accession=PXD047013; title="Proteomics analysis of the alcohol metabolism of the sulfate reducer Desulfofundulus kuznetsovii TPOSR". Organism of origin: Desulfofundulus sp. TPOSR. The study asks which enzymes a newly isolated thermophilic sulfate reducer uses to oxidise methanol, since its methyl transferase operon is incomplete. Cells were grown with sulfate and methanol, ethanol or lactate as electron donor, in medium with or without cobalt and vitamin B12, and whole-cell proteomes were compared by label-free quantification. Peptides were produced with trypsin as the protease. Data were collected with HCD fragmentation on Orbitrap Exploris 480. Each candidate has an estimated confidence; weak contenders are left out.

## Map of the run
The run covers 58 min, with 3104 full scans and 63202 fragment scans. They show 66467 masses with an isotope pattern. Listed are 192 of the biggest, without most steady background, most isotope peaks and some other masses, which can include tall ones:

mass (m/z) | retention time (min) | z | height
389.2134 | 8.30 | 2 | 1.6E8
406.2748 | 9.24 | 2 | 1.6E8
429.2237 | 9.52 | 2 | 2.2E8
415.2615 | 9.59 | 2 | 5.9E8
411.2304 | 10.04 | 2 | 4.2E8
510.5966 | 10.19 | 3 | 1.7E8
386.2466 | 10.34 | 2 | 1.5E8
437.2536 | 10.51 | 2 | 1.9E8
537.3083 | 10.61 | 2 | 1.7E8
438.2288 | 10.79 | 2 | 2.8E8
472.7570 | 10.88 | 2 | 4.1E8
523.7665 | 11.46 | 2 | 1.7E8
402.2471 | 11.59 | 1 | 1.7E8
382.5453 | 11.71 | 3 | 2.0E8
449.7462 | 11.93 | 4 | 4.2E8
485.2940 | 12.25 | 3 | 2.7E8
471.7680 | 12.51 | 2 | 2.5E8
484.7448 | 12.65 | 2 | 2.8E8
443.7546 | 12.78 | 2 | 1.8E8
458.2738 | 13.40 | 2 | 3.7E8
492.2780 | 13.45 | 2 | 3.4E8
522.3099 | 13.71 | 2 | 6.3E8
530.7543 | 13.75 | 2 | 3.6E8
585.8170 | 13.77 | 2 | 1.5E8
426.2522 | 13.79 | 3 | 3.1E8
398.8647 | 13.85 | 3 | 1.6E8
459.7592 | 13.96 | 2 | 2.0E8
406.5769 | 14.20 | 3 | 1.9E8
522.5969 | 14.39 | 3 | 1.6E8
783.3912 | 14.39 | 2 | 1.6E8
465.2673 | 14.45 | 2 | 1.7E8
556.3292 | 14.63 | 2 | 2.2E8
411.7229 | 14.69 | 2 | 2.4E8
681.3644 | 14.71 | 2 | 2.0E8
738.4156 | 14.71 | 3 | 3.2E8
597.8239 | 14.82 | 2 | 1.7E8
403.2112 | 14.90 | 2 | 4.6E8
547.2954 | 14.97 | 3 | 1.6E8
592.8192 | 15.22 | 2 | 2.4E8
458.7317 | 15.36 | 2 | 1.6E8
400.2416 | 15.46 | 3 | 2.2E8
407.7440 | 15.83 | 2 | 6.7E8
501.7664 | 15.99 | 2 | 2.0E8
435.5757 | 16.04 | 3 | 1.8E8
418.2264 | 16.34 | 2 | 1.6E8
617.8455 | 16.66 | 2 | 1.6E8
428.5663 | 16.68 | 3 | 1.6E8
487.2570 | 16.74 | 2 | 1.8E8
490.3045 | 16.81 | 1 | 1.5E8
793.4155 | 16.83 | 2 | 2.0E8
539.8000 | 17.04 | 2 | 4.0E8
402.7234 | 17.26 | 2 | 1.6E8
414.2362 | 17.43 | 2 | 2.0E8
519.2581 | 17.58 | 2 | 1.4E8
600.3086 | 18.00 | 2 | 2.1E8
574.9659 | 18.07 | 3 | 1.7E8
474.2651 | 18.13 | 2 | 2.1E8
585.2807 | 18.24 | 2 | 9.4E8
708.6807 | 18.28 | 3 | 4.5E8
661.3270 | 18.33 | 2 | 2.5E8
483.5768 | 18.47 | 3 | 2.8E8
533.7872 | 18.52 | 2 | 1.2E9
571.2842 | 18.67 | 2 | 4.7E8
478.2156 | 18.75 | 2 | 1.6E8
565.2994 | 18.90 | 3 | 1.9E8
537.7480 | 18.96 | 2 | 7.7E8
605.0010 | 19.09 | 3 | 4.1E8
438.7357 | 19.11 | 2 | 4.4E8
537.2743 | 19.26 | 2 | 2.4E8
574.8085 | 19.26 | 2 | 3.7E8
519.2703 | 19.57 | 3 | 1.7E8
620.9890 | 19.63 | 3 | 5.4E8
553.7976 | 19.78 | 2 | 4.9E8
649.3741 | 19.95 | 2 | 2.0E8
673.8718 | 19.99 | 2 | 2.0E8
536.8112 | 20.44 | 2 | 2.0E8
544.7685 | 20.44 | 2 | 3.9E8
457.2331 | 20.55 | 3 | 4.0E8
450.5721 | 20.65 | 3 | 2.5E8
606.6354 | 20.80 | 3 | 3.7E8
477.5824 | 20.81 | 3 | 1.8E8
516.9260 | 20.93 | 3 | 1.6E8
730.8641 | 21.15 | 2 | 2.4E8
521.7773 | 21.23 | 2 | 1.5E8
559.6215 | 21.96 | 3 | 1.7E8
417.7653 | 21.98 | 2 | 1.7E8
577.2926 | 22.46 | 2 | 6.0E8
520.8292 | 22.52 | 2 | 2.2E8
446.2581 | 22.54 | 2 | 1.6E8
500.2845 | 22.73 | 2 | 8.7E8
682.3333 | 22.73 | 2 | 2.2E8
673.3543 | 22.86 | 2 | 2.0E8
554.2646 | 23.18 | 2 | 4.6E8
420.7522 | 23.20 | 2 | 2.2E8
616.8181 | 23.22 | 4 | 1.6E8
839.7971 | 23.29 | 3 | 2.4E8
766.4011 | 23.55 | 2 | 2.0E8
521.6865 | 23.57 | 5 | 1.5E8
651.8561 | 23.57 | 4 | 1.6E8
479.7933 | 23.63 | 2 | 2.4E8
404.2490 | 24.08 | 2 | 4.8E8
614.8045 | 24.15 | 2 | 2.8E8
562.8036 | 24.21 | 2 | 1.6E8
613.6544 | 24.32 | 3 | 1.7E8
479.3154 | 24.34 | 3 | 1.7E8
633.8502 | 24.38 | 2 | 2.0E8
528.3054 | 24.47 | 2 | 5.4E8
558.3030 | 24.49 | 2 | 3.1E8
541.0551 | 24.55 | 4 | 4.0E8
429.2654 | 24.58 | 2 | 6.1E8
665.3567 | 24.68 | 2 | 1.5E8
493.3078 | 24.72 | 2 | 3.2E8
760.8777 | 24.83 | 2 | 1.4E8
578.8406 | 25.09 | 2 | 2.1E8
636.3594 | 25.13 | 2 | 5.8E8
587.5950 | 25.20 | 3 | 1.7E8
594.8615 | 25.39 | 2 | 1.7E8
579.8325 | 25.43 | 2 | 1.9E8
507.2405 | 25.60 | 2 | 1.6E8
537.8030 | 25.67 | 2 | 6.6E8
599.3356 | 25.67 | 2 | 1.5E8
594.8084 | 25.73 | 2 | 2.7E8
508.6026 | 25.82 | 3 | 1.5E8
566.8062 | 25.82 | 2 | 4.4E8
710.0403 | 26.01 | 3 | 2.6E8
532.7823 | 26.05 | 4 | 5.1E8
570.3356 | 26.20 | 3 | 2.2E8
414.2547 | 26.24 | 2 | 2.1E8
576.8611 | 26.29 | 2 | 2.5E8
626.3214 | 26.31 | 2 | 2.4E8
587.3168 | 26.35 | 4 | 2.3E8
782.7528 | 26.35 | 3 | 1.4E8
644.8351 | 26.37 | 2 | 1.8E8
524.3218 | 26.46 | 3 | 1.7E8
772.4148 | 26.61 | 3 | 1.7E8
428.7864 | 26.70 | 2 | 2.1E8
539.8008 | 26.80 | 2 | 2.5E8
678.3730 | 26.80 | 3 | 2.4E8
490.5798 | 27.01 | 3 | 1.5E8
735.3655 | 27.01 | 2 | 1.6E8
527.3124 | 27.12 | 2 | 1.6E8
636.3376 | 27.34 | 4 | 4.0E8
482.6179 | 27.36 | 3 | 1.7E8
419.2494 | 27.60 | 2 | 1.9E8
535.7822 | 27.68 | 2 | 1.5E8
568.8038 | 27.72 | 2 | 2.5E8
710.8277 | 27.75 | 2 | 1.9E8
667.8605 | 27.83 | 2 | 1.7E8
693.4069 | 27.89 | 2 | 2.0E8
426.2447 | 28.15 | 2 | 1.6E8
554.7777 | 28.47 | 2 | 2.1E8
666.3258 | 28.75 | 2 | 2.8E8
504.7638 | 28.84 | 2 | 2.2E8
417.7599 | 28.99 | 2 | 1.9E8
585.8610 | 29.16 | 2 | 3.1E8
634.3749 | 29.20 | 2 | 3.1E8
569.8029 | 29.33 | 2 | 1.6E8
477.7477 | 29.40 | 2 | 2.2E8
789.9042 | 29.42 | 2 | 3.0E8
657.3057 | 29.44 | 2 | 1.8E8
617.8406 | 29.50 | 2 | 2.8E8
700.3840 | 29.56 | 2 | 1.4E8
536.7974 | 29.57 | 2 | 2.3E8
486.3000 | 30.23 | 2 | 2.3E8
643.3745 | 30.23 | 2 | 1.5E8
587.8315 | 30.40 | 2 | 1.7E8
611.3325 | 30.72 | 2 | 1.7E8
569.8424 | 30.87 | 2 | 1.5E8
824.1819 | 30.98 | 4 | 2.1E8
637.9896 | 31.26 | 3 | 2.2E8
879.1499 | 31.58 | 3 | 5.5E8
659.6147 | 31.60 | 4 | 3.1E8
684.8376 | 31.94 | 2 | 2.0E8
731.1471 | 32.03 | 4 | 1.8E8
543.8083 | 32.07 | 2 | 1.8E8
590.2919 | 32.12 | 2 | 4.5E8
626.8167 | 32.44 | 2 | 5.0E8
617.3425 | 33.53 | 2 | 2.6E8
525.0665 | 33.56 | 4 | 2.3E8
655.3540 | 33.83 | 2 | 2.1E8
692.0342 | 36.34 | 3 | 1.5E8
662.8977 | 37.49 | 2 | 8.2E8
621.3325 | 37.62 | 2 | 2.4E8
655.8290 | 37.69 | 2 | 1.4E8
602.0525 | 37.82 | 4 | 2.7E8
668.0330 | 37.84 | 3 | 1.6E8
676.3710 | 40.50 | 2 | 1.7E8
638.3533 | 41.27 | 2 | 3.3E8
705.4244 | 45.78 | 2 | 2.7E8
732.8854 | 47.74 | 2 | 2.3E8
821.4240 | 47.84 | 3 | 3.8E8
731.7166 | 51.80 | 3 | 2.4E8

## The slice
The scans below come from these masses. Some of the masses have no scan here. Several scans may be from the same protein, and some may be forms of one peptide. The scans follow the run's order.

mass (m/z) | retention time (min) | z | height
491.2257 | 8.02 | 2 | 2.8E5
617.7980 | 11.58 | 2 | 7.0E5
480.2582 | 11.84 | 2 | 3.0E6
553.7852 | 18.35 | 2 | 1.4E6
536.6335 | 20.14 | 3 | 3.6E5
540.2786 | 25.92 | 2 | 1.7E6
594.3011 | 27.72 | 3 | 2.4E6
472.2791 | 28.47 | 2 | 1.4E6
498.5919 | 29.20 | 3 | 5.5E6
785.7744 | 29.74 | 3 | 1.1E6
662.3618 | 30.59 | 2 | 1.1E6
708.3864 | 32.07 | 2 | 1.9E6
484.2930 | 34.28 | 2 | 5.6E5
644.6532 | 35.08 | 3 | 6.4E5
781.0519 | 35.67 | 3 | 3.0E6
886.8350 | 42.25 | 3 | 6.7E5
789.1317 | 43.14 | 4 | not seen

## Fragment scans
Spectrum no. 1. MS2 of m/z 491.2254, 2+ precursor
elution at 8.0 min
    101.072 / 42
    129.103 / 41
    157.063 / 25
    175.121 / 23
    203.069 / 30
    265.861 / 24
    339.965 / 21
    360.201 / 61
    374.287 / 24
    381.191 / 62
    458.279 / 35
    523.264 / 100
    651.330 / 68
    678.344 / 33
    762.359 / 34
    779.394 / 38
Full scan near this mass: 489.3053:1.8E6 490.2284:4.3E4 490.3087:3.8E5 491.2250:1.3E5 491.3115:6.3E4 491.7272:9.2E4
What it could be:
* SDQQYANR: 0.99
From: Drug resistance transporter, EmrB/QacA subfamily (SAMN02745219_02262, A0A1M6IBV7, Desulfofundulus thermosubterraneus)
Explained peaks: immonium Q = 101.072 | y1 = 175.121 | b2 = 203.069 | y3 = 360.201 | y4 = 523.264 | y5 = 651.330 | y6-17 = 762.359 | y6 = 779.394

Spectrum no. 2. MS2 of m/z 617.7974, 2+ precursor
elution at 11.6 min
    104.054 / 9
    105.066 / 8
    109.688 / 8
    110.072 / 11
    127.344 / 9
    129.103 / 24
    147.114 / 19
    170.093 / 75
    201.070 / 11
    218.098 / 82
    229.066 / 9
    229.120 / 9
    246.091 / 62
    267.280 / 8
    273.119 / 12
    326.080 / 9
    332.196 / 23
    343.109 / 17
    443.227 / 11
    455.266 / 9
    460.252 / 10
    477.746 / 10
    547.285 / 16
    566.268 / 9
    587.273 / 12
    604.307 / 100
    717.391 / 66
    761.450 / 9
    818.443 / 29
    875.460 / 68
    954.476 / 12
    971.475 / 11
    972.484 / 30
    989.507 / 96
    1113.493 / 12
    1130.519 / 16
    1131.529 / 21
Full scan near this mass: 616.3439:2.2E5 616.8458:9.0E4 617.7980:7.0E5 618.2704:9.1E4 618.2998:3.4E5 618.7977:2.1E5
What it could be:
* NMNGTLGSQGQK: 0.99
From: Putative pre-16S rRNA nuclease (SAMN02745219_02279, A0A1M6ICR1, Desulfofundulus thermosubterraneus)
Explained peaks: immonium M = 104.054 | y1-18 = 129.103 | y1 = 147.114 | a2 = 218.098 | b2-17 = 229.066 | b2 = 246.091 | internal-NGT = 273.119 | y3 = 332.196 | b3-17 = 343.109 | y4-17 = 443.227 | y4 = 460.252 | y5 = 547.285 | y6-17 = 587.273 | y6 = 604.307 | y7 = 717.391 | y8 = 818.443 | y9 = 875.460 | y10-17 = 972.484 | y10 = 989.507

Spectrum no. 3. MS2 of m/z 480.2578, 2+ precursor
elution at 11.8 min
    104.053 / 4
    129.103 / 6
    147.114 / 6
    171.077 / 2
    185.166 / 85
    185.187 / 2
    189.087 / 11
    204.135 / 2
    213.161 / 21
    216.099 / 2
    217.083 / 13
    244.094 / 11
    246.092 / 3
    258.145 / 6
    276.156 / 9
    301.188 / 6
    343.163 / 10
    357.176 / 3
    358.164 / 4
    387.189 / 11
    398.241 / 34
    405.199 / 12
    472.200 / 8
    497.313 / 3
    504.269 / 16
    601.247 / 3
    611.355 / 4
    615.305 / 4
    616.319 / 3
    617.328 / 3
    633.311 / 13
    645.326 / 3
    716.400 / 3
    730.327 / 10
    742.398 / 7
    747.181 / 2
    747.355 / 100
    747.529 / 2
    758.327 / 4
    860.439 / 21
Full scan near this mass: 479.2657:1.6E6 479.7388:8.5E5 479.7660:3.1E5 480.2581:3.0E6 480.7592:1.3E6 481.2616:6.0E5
What it could be:
* VINEVEEK: 0.99
From: Fur family transcriptional regulator, ferric uptake regulator (SAMN02745219_00622, A0A1M6CBN9, Desulfofundulus thermosubterraneus)
Explained peaks: y1-18 = 129.103 | y1 = 147.114 | a2 = 185.166 | b2 = 213.161 | internal-NE-28 = 216.099 | internal-NE = 244.094 | y2-18 = 258.145 | y2 = 276.156 | internal-NEV = 343.163 | internal-INE = 357.176 | internal-EVE = 358.164 | y3-18 = 387.189 | y3 = 405.199 | y4 = 504.269 | y5-18 = 615.305 | y5 = 633.311 | y6-17 = 730.327 | y6 = 747.355 | y7 = 860.439
Likely also present: SEMNVPPGK (2+, m/z 479.74): y2 = 204.135 | b2 = 217.083 | y3 = 301.188 | y4 = 398.241 | y5 = 497.313 | y6 = 611.355 | y7 = 742.398

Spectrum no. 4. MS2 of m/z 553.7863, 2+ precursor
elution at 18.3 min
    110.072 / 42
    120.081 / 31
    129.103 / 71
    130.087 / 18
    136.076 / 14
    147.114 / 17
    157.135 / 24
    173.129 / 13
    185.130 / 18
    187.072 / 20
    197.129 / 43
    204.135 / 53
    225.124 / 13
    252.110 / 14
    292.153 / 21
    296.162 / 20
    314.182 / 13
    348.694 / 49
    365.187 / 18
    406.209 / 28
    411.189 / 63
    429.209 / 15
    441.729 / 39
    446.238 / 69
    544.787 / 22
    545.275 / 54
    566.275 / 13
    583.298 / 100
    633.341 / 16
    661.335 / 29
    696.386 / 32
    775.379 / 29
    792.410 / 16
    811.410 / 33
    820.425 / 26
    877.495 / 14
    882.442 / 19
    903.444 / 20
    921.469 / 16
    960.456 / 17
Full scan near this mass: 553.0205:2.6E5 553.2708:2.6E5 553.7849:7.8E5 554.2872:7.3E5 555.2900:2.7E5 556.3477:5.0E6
What it could be:
* (-17.03)-QLADLHNQGK: 0.99
From: Glutamate 5-kinase (proB, A0A1M6FHX1, Desulfofundulus thermosubterraneus)
Explained peaks: immonium H = 110.072 | y1-18 = 129.103 | y1-17 = 130.087 | y1 = 147.114 | internal-LA-28 = 157.135 | internal-LA = 185.130 | internal-AD = 187.072 | a2 = 197.129 | y2 = 204.135 | b2 = 225.124 | internal-HN = 252.110 | y5^2+ = 292.153 | b3 = 296.162 | y3-18 = 314.182 | y6^2+ = 348.694 | y7^2+ = 406.209 | b4 = 411.189 | y4-17 = 429.209 | y8^2+ = 441.729 | y4 = 446.238 | precursor-18^2+ = 544.787 | precursor-17^2+ = 545.275 | y5-17 = 566.275 | y5 = 583.298 | a6 = 633.341 | b6 = 661.335 | y6 = 696.386 | b7 = 775.379 | y7 = 811.410 | y8 = 882.442 | b8 = 903.444 | b9 = 960.456

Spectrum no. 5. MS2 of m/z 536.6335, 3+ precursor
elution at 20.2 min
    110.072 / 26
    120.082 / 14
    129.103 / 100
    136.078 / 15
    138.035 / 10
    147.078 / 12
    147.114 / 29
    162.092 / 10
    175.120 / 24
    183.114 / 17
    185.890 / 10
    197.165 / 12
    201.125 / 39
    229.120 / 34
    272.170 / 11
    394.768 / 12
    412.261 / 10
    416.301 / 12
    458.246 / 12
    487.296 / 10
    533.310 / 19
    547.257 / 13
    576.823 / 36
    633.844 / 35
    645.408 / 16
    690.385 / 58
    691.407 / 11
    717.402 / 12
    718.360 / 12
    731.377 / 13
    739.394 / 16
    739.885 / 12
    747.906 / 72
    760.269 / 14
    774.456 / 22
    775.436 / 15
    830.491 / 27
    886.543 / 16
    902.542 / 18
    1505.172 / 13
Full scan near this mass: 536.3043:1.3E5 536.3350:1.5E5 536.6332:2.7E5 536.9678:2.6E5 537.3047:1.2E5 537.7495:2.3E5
What it could be:
* LDLNSYKETQLKR: 0.99
From: protein-glutamate O-methyltransferase (SAMN02745219_01561, A0A1M6FV83, Desulfofundulus thermosubterraneus)
Explained peaks: immonium Y = 136.078 | y1 = 175.120 | a2 = 201.125 | b2 = 229.120 | y3 = 416.301 | y8^2+ = 533.310 | y9^2+ = 576.823 | y10^2+ = 633.844 | y5 = 645.408 | y11^2+ = 690.385 | b12^2+ = 717.402 | y12-17^2+ = 739.394 | y12^2+ = 747.906 | y6 = 774.456 | y7 = 902.542

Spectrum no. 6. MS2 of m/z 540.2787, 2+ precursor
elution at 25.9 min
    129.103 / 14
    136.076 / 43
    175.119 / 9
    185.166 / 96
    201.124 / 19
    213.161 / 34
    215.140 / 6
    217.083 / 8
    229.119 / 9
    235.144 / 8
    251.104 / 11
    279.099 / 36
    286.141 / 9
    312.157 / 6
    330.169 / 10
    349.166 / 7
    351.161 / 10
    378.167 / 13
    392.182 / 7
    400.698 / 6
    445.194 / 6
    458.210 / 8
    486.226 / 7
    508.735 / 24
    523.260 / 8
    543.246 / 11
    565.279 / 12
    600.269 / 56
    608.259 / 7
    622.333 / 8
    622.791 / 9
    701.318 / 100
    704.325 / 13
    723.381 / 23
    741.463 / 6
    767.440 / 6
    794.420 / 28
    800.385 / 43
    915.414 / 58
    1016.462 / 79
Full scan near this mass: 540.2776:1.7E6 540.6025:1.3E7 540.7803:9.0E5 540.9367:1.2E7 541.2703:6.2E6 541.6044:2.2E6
What it could be:
* DGLATVNFSR: 0.90
From: Sporulation and spore germination (SAMN02745219_00372, A0A1M6BBS1, Desulfofundulus thermosubterraneus)
Explained peaks: y1 = 175.119 | b3 = 286.141 | y4 = 523.260 | y5 = 622.333 | y6 = 723.381 | y7 = 794.420

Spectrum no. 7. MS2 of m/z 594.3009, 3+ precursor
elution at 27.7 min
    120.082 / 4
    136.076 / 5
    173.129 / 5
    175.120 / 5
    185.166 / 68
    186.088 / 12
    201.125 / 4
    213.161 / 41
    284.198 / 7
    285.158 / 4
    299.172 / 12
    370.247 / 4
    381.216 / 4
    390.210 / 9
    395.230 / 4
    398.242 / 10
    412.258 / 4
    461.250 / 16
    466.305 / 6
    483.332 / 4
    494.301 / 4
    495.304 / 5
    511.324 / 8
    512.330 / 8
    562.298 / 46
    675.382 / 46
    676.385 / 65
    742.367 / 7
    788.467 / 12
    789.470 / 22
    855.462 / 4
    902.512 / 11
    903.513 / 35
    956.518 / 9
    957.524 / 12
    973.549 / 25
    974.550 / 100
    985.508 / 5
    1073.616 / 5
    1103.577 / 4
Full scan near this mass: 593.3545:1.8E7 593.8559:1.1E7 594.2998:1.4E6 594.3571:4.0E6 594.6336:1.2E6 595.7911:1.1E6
What it could be:
* VTEAYNFTITDHELK: 0.70
From: Fur family transcriptional regulator, ferric uptake regulator (SAMN02745219_00622, A0A1M6CBN9, Desulfofundulus thermosubterraneus), if the peptide is right
Explained peaks: immonium F = 120.082 | immonium Y = 136.076 | a2 = 173.129 | b2 = 201.125 | y6 = 742.367 | y7 = 855.462 | y8 = 956.518 | y9 = 1103.577

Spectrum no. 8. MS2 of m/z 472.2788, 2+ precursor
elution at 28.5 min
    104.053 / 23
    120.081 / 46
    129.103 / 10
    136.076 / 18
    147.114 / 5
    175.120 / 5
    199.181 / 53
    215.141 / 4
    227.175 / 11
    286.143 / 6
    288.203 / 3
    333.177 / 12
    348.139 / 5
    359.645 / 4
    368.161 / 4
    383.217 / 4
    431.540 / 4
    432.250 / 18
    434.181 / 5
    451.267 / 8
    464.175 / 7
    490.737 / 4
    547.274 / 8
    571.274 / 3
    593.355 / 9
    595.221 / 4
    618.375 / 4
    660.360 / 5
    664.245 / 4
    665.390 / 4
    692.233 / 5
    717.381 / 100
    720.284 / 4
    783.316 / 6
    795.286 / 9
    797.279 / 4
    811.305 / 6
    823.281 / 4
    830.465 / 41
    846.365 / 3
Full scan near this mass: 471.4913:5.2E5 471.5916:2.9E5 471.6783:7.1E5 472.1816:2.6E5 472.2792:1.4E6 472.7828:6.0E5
What it could be:
* ILGLDVGEK: 0.99
From: Putative pre-16S rRNA nuclease (SAMN02745219_02279, A0A1M6ICR1, Desulfofundulus thermosubterraneus)
Explained peaks: y1-18 = 129.103 | y1 = 147.114 | a2 = 199.181 | b2 = 227.175 | internal-GLD = 286.143 | y3 = 333.177 | y4 = 432.250 | y5 = 547.274 | y6 = 660.360 | y7 = 717.381 | y8 = 830.465

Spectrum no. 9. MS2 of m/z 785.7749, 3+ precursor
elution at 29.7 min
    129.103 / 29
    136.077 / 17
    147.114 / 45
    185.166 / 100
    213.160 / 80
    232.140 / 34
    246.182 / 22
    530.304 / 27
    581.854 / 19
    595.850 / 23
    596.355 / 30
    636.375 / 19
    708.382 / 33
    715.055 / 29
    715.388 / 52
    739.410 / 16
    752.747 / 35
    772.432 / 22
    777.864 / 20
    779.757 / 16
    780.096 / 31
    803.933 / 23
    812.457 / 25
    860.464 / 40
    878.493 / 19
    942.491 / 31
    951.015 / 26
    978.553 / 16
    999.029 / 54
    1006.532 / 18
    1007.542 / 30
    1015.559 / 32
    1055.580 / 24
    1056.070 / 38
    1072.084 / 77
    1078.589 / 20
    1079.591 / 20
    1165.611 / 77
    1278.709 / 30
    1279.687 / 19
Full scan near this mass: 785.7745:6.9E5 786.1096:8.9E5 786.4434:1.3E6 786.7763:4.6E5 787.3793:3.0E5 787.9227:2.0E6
What it could be:
* VLLENKDKHLSAEEIYNLVK: 0.99
From: Fur family transcriptional regulator, ferric uptake regulator (SAMN02745219_00622, A0A1M6CBN9, Desulfofundulus thermosubterraneus)
Explained peaks: y1-18 = 129.103 | immonium Y = 136.077 | y1 = 147.114 | a2 = 185.166 | b2 = 213.160 | y2 = 246.182 | b9-18^2+ = 530.304 | b10^2+ = 595.850 | b10^2+ iso1 = 596.355 | y5 = 636.375 | y12^2+ = 708.382 | y18^3+ = 715.055 | y18^3+ iso1 = 715.388 | b13^2+ = 739.410 | y19^3+ = 752.747 | y13^2+ = 772.432 | precursor-18^3+ = 779.757 | precursor-17^3+ = 780.096 | b14^2+ = 803.933 | b7 = 812.457 | b15^2+ = 860.464 | y7 = 878.493 | y16-17^2+ = 942.491 | y16^2+ = 951.015 | b17^2+ = 999.029 | y17-18^2+ = 1006.532 | y8 = 1007.542 | b18^2+ = 1055.580 | y18^2+ = 1072.084 | y9 = 1078.589 | y9 iso1 = 1079.591 | y10 = 1165.611 | y11 = 1278.709

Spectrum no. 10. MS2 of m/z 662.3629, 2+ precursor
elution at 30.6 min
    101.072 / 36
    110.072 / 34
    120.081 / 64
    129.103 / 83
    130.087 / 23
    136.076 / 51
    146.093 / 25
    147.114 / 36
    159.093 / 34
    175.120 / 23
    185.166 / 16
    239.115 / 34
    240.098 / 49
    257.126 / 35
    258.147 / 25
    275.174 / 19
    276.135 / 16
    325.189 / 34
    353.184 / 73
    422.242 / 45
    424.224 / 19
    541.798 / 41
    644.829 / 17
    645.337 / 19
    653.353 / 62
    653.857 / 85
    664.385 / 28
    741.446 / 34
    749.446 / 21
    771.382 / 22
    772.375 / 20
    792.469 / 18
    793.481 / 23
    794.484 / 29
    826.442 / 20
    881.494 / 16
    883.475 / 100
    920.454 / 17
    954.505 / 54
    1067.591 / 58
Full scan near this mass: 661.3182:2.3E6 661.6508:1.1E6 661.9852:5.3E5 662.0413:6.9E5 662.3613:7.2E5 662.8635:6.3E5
What it could be:
* QQLAGYGALFQK: 0.99
From: protein-glutamate O-methyltransferase (SAMN02745219_01561, A0A1M6FV83, Desulfofundulus thermosubterraneus)
Explained peaks: a1 = 101.072 | immonium F = 120.081 | y1-18 = 129.103 | y1-17 = 130.087 | immonium Y = 136.076 | y1 = 147.114 | b2-18 = 239.115 | b2-17 = 240.098 | b2 = 257.126 | y2-17 = 258.147 | y2 = 275.174 | internal-FQ = 276.135 | b3-17 = 353.184 | y3 = 422.242 | b4-17 = 424.224 | precursor-18^2+ = 653.353 | precursor-17^2+ = 653.857 | b8-18 = 771.382 | b8-17 = 772.375 | y7 = 826.442 | y8 = 883.475 | y9 = 954.505 | y10 = 1067.591

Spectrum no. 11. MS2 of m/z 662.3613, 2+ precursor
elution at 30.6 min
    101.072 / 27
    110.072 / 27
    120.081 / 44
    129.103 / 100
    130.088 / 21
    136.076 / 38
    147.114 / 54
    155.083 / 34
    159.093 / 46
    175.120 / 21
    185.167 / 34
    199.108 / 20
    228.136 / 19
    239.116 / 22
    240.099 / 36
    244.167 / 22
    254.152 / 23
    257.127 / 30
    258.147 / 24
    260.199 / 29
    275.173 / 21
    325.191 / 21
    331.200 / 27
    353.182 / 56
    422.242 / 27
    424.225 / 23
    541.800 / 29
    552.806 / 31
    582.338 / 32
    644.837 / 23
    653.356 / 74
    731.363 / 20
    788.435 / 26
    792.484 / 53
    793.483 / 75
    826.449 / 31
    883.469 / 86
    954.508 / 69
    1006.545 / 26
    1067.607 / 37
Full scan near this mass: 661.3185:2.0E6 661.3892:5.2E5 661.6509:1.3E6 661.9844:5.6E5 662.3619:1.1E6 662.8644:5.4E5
Same precursor as scan 10 and at about the same time. Shared peaks include that scan's b2, y1, y2, y3, y7, y8 and y9.
What it could be:
* QQLAGYGALFQK: 0.99
From: protein-glutamate O-methyltransferase (SAMN02745219_01561, A0A1M6FV83, Desulfofundulus thermosubterraneus)
Explained peaks: a1 = 101.072 | immonium F = 120.081 | y1-18 = 129.103 | y1-17 = 130.088 | immonium Y = 136.076 | y1 = 147.114 | b2-18 = 239.116 | b2-17 = 240.099 | b2 = 257.127 | y2-17 = 258.147 | y2 = 275.173 | b3-17 = 353.182 | y3 = 422.242 | b4-17 = 424.225 | precursor-18^2+ = 653.356 | y7 = 826.449 | y8 = 883.469 | y9 = 954.508

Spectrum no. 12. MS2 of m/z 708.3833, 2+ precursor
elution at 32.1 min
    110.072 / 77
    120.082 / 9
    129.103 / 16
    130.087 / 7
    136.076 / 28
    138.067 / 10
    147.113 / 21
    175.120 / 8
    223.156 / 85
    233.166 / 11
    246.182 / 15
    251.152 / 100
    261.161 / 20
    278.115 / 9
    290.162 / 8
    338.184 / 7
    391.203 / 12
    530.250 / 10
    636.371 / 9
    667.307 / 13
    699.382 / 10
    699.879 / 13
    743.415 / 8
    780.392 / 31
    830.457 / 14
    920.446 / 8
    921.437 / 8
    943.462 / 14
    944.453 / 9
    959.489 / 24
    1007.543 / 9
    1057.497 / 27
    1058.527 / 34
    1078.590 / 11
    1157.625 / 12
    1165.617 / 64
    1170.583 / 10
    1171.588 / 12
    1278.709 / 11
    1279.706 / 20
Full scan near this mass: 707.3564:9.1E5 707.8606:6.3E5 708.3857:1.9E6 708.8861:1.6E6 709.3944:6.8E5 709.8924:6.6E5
Against scan 9, the neutral mass is about 939.55 Da lighter. Shared peaks include scan 9's y1, y2, y5, y8, y9, y10 and y11.
What it could be:
* HLSAEEIYNLVK: 0.99
From: Fur family transcriptional regulator, ferric uptake regulator (SAMN02745219_00622, A0A1M6CBN9, Desulfofundulus thermosubterraneus)
Explained peaks: immonium H = 110.072 | y1-18 = 129.103 | y1-17 = 130.087 | immonium Y = 136.076 | y1 = 147.113 | a2 = 223.156 | y2 = 246.182 | b2 = 251.152 | internal-YN = 278.115 | b3 = 338.184 | y5 = 636.371 | b6 = 667.307 | precursor-18^2+ = 699.382 | precursor-18^2+ iso1 = 699.879 | b7 = 780.392 | b8 = 943.462 | y8 = 1007.543 | b9 = 1057.497 | y9 = 1078.590 | y10 = 1165.617 | b10 = 1170.583 | b10 iso1 = 1171.588 | y11 = 1278.709

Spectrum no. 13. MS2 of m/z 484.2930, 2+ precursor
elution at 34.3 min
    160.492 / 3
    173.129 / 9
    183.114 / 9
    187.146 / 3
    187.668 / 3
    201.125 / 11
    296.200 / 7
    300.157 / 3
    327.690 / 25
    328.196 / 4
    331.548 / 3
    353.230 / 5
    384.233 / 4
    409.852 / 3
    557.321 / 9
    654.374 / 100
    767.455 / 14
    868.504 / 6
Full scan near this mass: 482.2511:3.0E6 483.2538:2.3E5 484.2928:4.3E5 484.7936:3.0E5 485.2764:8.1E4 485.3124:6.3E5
What it could be:
* VTIPVRWP: 0.99
From: Sporulation and spore germination (SAMN02745219_00372, A0A1M6BBS1, Desulfofundulus thermosubterraneus)
Explained peaks: a2 = 173.129 | b2-18 = 183.114 | b2 = 201.125 | b3-18 = 296.200 | y5^2+ = 327.690 | internal-PVR = 353.230 | y6^2+ = 384.233 | y4 = 557.321 | y5 = 654.374 | y6 = 767.455 | y7 = 868.504

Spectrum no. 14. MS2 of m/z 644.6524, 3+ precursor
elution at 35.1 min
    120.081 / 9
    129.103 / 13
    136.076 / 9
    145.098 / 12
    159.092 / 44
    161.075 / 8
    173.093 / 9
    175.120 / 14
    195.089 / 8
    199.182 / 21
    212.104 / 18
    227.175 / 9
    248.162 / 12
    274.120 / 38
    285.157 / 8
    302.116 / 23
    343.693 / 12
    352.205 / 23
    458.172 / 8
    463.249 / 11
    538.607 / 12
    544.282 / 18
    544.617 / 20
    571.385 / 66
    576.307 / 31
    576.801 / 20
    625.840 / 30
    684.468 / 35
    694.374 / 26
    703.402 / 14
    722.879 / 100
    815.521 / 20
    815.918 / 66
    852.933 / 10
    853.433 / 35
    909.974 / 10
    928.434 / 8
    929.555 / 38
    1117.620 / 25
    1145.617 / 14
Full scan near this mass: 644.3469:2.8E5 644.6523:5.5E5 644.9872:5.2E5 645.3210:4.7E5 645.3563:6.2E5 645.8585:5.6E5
What it could be:
* DWWGHVGLYDQPFRR: 0.99
From: Sporulation and spore germination (SAMN02745219_00372, A0A1M6BBS1, Desulfofundulus thermosubterraneus)
Explained peaks: immonium F = 120.081 | immonium Y = 136.076 | immonium W = 159.092 | y1 = 175.120 | internal-GH = 195.089 | a2 = 274.120 | b2 = 302.116 | y5-17^2+ = 343.693 | y5^2+ = 352.205 | y13^3+ = 544.282 | y13^3+ iso1 = 544.617 | y9^2+ = 576.307 | y10^2+ = 625.840 | y11^2+ = 694.374 | y5 = 703.402 | y12^2+ = 722.879 | y13^2+ = 815.918

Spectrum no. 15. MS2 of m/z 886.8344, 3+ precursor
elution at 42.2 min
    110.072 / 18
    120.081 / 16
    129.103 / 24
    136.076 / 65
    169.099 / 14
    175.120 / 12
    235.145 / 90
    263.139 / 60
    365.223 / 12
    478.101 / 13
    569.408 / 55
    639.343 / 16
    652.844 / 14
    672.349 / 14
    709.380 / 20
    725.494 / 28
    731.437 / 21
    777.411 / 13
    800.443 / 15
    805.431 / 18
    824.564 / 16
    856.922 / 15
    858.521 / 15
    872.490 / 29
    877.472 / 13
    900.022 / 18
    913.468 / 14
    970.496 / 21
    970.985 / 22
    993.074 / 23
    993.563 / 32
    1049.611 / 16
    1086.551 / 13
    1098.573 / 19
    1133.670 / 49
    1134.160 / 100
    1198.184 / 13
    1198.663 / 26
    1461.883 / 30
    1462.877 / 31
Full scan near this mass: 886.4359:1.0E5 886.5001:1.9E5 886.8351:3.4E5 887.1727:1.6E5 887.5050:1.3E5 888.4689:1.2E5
What it could be:
* VYEPAIWVTHPTPDQVVGVPLLVK selected as M+1: 0.90
From: Sporulation and spore germination (SAMN02745219_00372, A0A1M6BBS1, Desulfofundulus thermosubterraneus)
Explained peaks: immonium H = 110.072 | y1-18 = 129.103 | immonium Y = 136.076 | internal-PA = 169.099 | a2 = 235.145 | b2 = 263.139 | y5 = 569.408 | y7 = 725.494 | y14^2+ = 731.437 | y8 = 824.564 | y17^2+ = 900.022 | y18^2+ = 993.074 | y19^2+ = 1049.611 | y21^2+ = 1133.670 | y22^2+ = 1198.184 | y14 = 1461.883 | y14 iso1 = 1462.877

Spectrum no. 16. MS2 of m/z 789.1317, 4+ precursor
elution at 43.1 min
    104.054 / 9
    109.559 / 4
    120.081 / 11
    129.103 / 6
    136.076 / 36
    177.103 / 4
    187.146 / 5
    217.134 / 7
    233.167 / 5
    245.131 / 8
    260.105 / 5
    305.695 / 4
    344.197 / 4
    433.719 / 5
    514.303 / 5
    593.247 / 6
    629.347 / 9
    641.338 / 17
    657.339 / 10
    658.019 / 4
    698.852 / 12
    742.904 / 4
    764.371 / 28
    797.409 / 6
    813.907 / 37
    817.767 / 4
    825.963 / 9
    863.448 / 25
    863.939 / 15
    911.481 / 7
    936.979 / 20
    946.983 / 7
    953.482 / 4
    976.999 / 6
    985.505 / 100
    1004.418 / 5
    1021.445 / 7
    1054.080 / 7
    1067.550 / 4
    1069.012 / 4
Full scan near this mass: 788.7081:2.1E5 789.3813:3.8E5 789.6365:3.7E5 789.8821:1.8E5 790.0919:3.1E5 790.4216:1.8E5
What it could be:
* GFMQELSNNYPFVVMDNEAGLEHLSRR: 0.90
From: CO dehydrogenase maturation factor (SAMN02745219_00978, A0A1M6DN92, Desulfofundulus thermosubterraneus)
Explained peaks: immonium M = 104.054 | immonium F = 120.081 | immonium Y = 136.076 | a2 = 177.103 | internal-PF-28 = 217.134 | internal-PF = 245.131 | internal-MQ = 260.105 | internal-PFV = 344.197 | b5 = 593.247 | y11^2+ = 641.338 | y17^3+ = 657.339 | y12^2+ = 698.852 | y13^2+ = 764.371 | y14^2+ = 813.907 | y15^2+ = 863.448 | y16^2+ = 936.979 | y17-17^2+ = 976.999 | y17^2+ = 985.505 | b9-17 = 1004.418 | b9 = 1021.445

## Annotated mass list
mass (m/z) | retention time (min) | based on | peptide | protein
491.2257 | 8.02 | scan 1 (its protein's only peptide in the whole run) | SDQQYANR | Drug resistance transporter, EmrB/QacA subfamily (A0A1M6IBV7) (rests on one peptide)
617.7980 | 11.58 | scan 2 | NMNGTLGSQGQK | Putative pre-16S rRNA nuclease (A0A1M6ICR1)
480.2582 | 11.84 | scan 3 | VINEVEEK | Fur family transcriptional regulator, ferric uptake regulator (A0A1M6CBN9)
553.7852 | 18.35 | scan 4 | (-17.03)-QLADLHNQGK | proB
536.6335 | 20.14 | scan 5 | LDLNSYKETQLKR | protein-glutamate O-methyltransferase (A0A1M6FV83)
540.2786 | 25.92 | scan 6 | DGLATVNFSR | Sporulation and spore germination (A0A1M6BBS1)
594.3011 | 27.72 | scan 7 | VTEAYNFTITDHELK (uncertain) | Fur family transcriptional regulator, ferric uptake regulator (A0A1M6CBN9), if the peptide is right
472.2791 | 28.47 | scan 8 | ILGLDVGEK | Putative pre-16S rRNA nuclease (A0A1M6ICR1)
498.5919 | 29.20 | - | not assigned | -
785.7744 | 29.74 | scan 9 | VLLENKDKHLSAEEIYNLVK | Fur family transcriptional regulator, ferric uptake regulator (A0A1M6CBN9)
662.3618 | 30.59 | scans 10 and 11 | QQLAGYGALFQK | protein-glutamate O-methyltransferase (A0A1M6FV83)
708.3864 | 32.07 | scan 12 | HLSAEEIYNLVK | Fur family transcriptional regulator, ferric uptake regulator (A0A1M6CBN9)
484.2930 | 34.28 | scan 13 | VTIPVRWP | Sporulation and spore germination (A0A1M6BBS1)
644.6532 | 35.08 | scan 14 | DWWGHVGLYDQPFRR | Sporulation and spore germination (A0A1M6BBS1)
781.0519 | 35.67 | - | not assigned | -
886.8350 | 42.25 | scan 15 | VYEPAIWVTHPTPDQVVGVPLLVK selected as M+1 | Sporulation and spore germination (A0A1M6BBS1)
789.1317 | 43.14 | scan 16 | GFMQELSNNYPFVVMDNEAGLEHLSRR | CO dehydrogenase maturation factor (A0A1M6DN92)

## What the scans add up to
- Scans 2 and 8: 2 peptides of Putative pre-16S rRNA nuclease (SAMN02745219_02279, A0A1M6ICR1, Desulfofundulus thermosubterraneus). These scans cover residues 5-13 and 65-76 of its 147 residues.
- Scans 3, 9 and 12: 3 peptides of Fur family transcriptional regulator, ferric uptake regulator (SAMN02745219_00622, A0A1M6CBN9, Desulfofundulus thermosubterraneus). These scans cover residues 4-11 and 29-48 of its 149 residues. Scan 7 may belong here too.
- Scans 5, 10 and 11: 2 peptides of protein-glutamate O-methyltransferase (SAMN02745219_01561, A0A1M6FV83, Desulfofundulus thermosubterraneus). These scans cover residues 16-28 and 37-48 of its 262 residues.
- Scans 6, 13, 14 and 15: 4 peptides of Sporulation and spore germination (SAMN02745219_00372, A0A1M6BBS1, Desulfofundulus thermosubterraneus). These scans cover residues 106-115, 162-176, 181-204 and 275-282 of its 282 residues.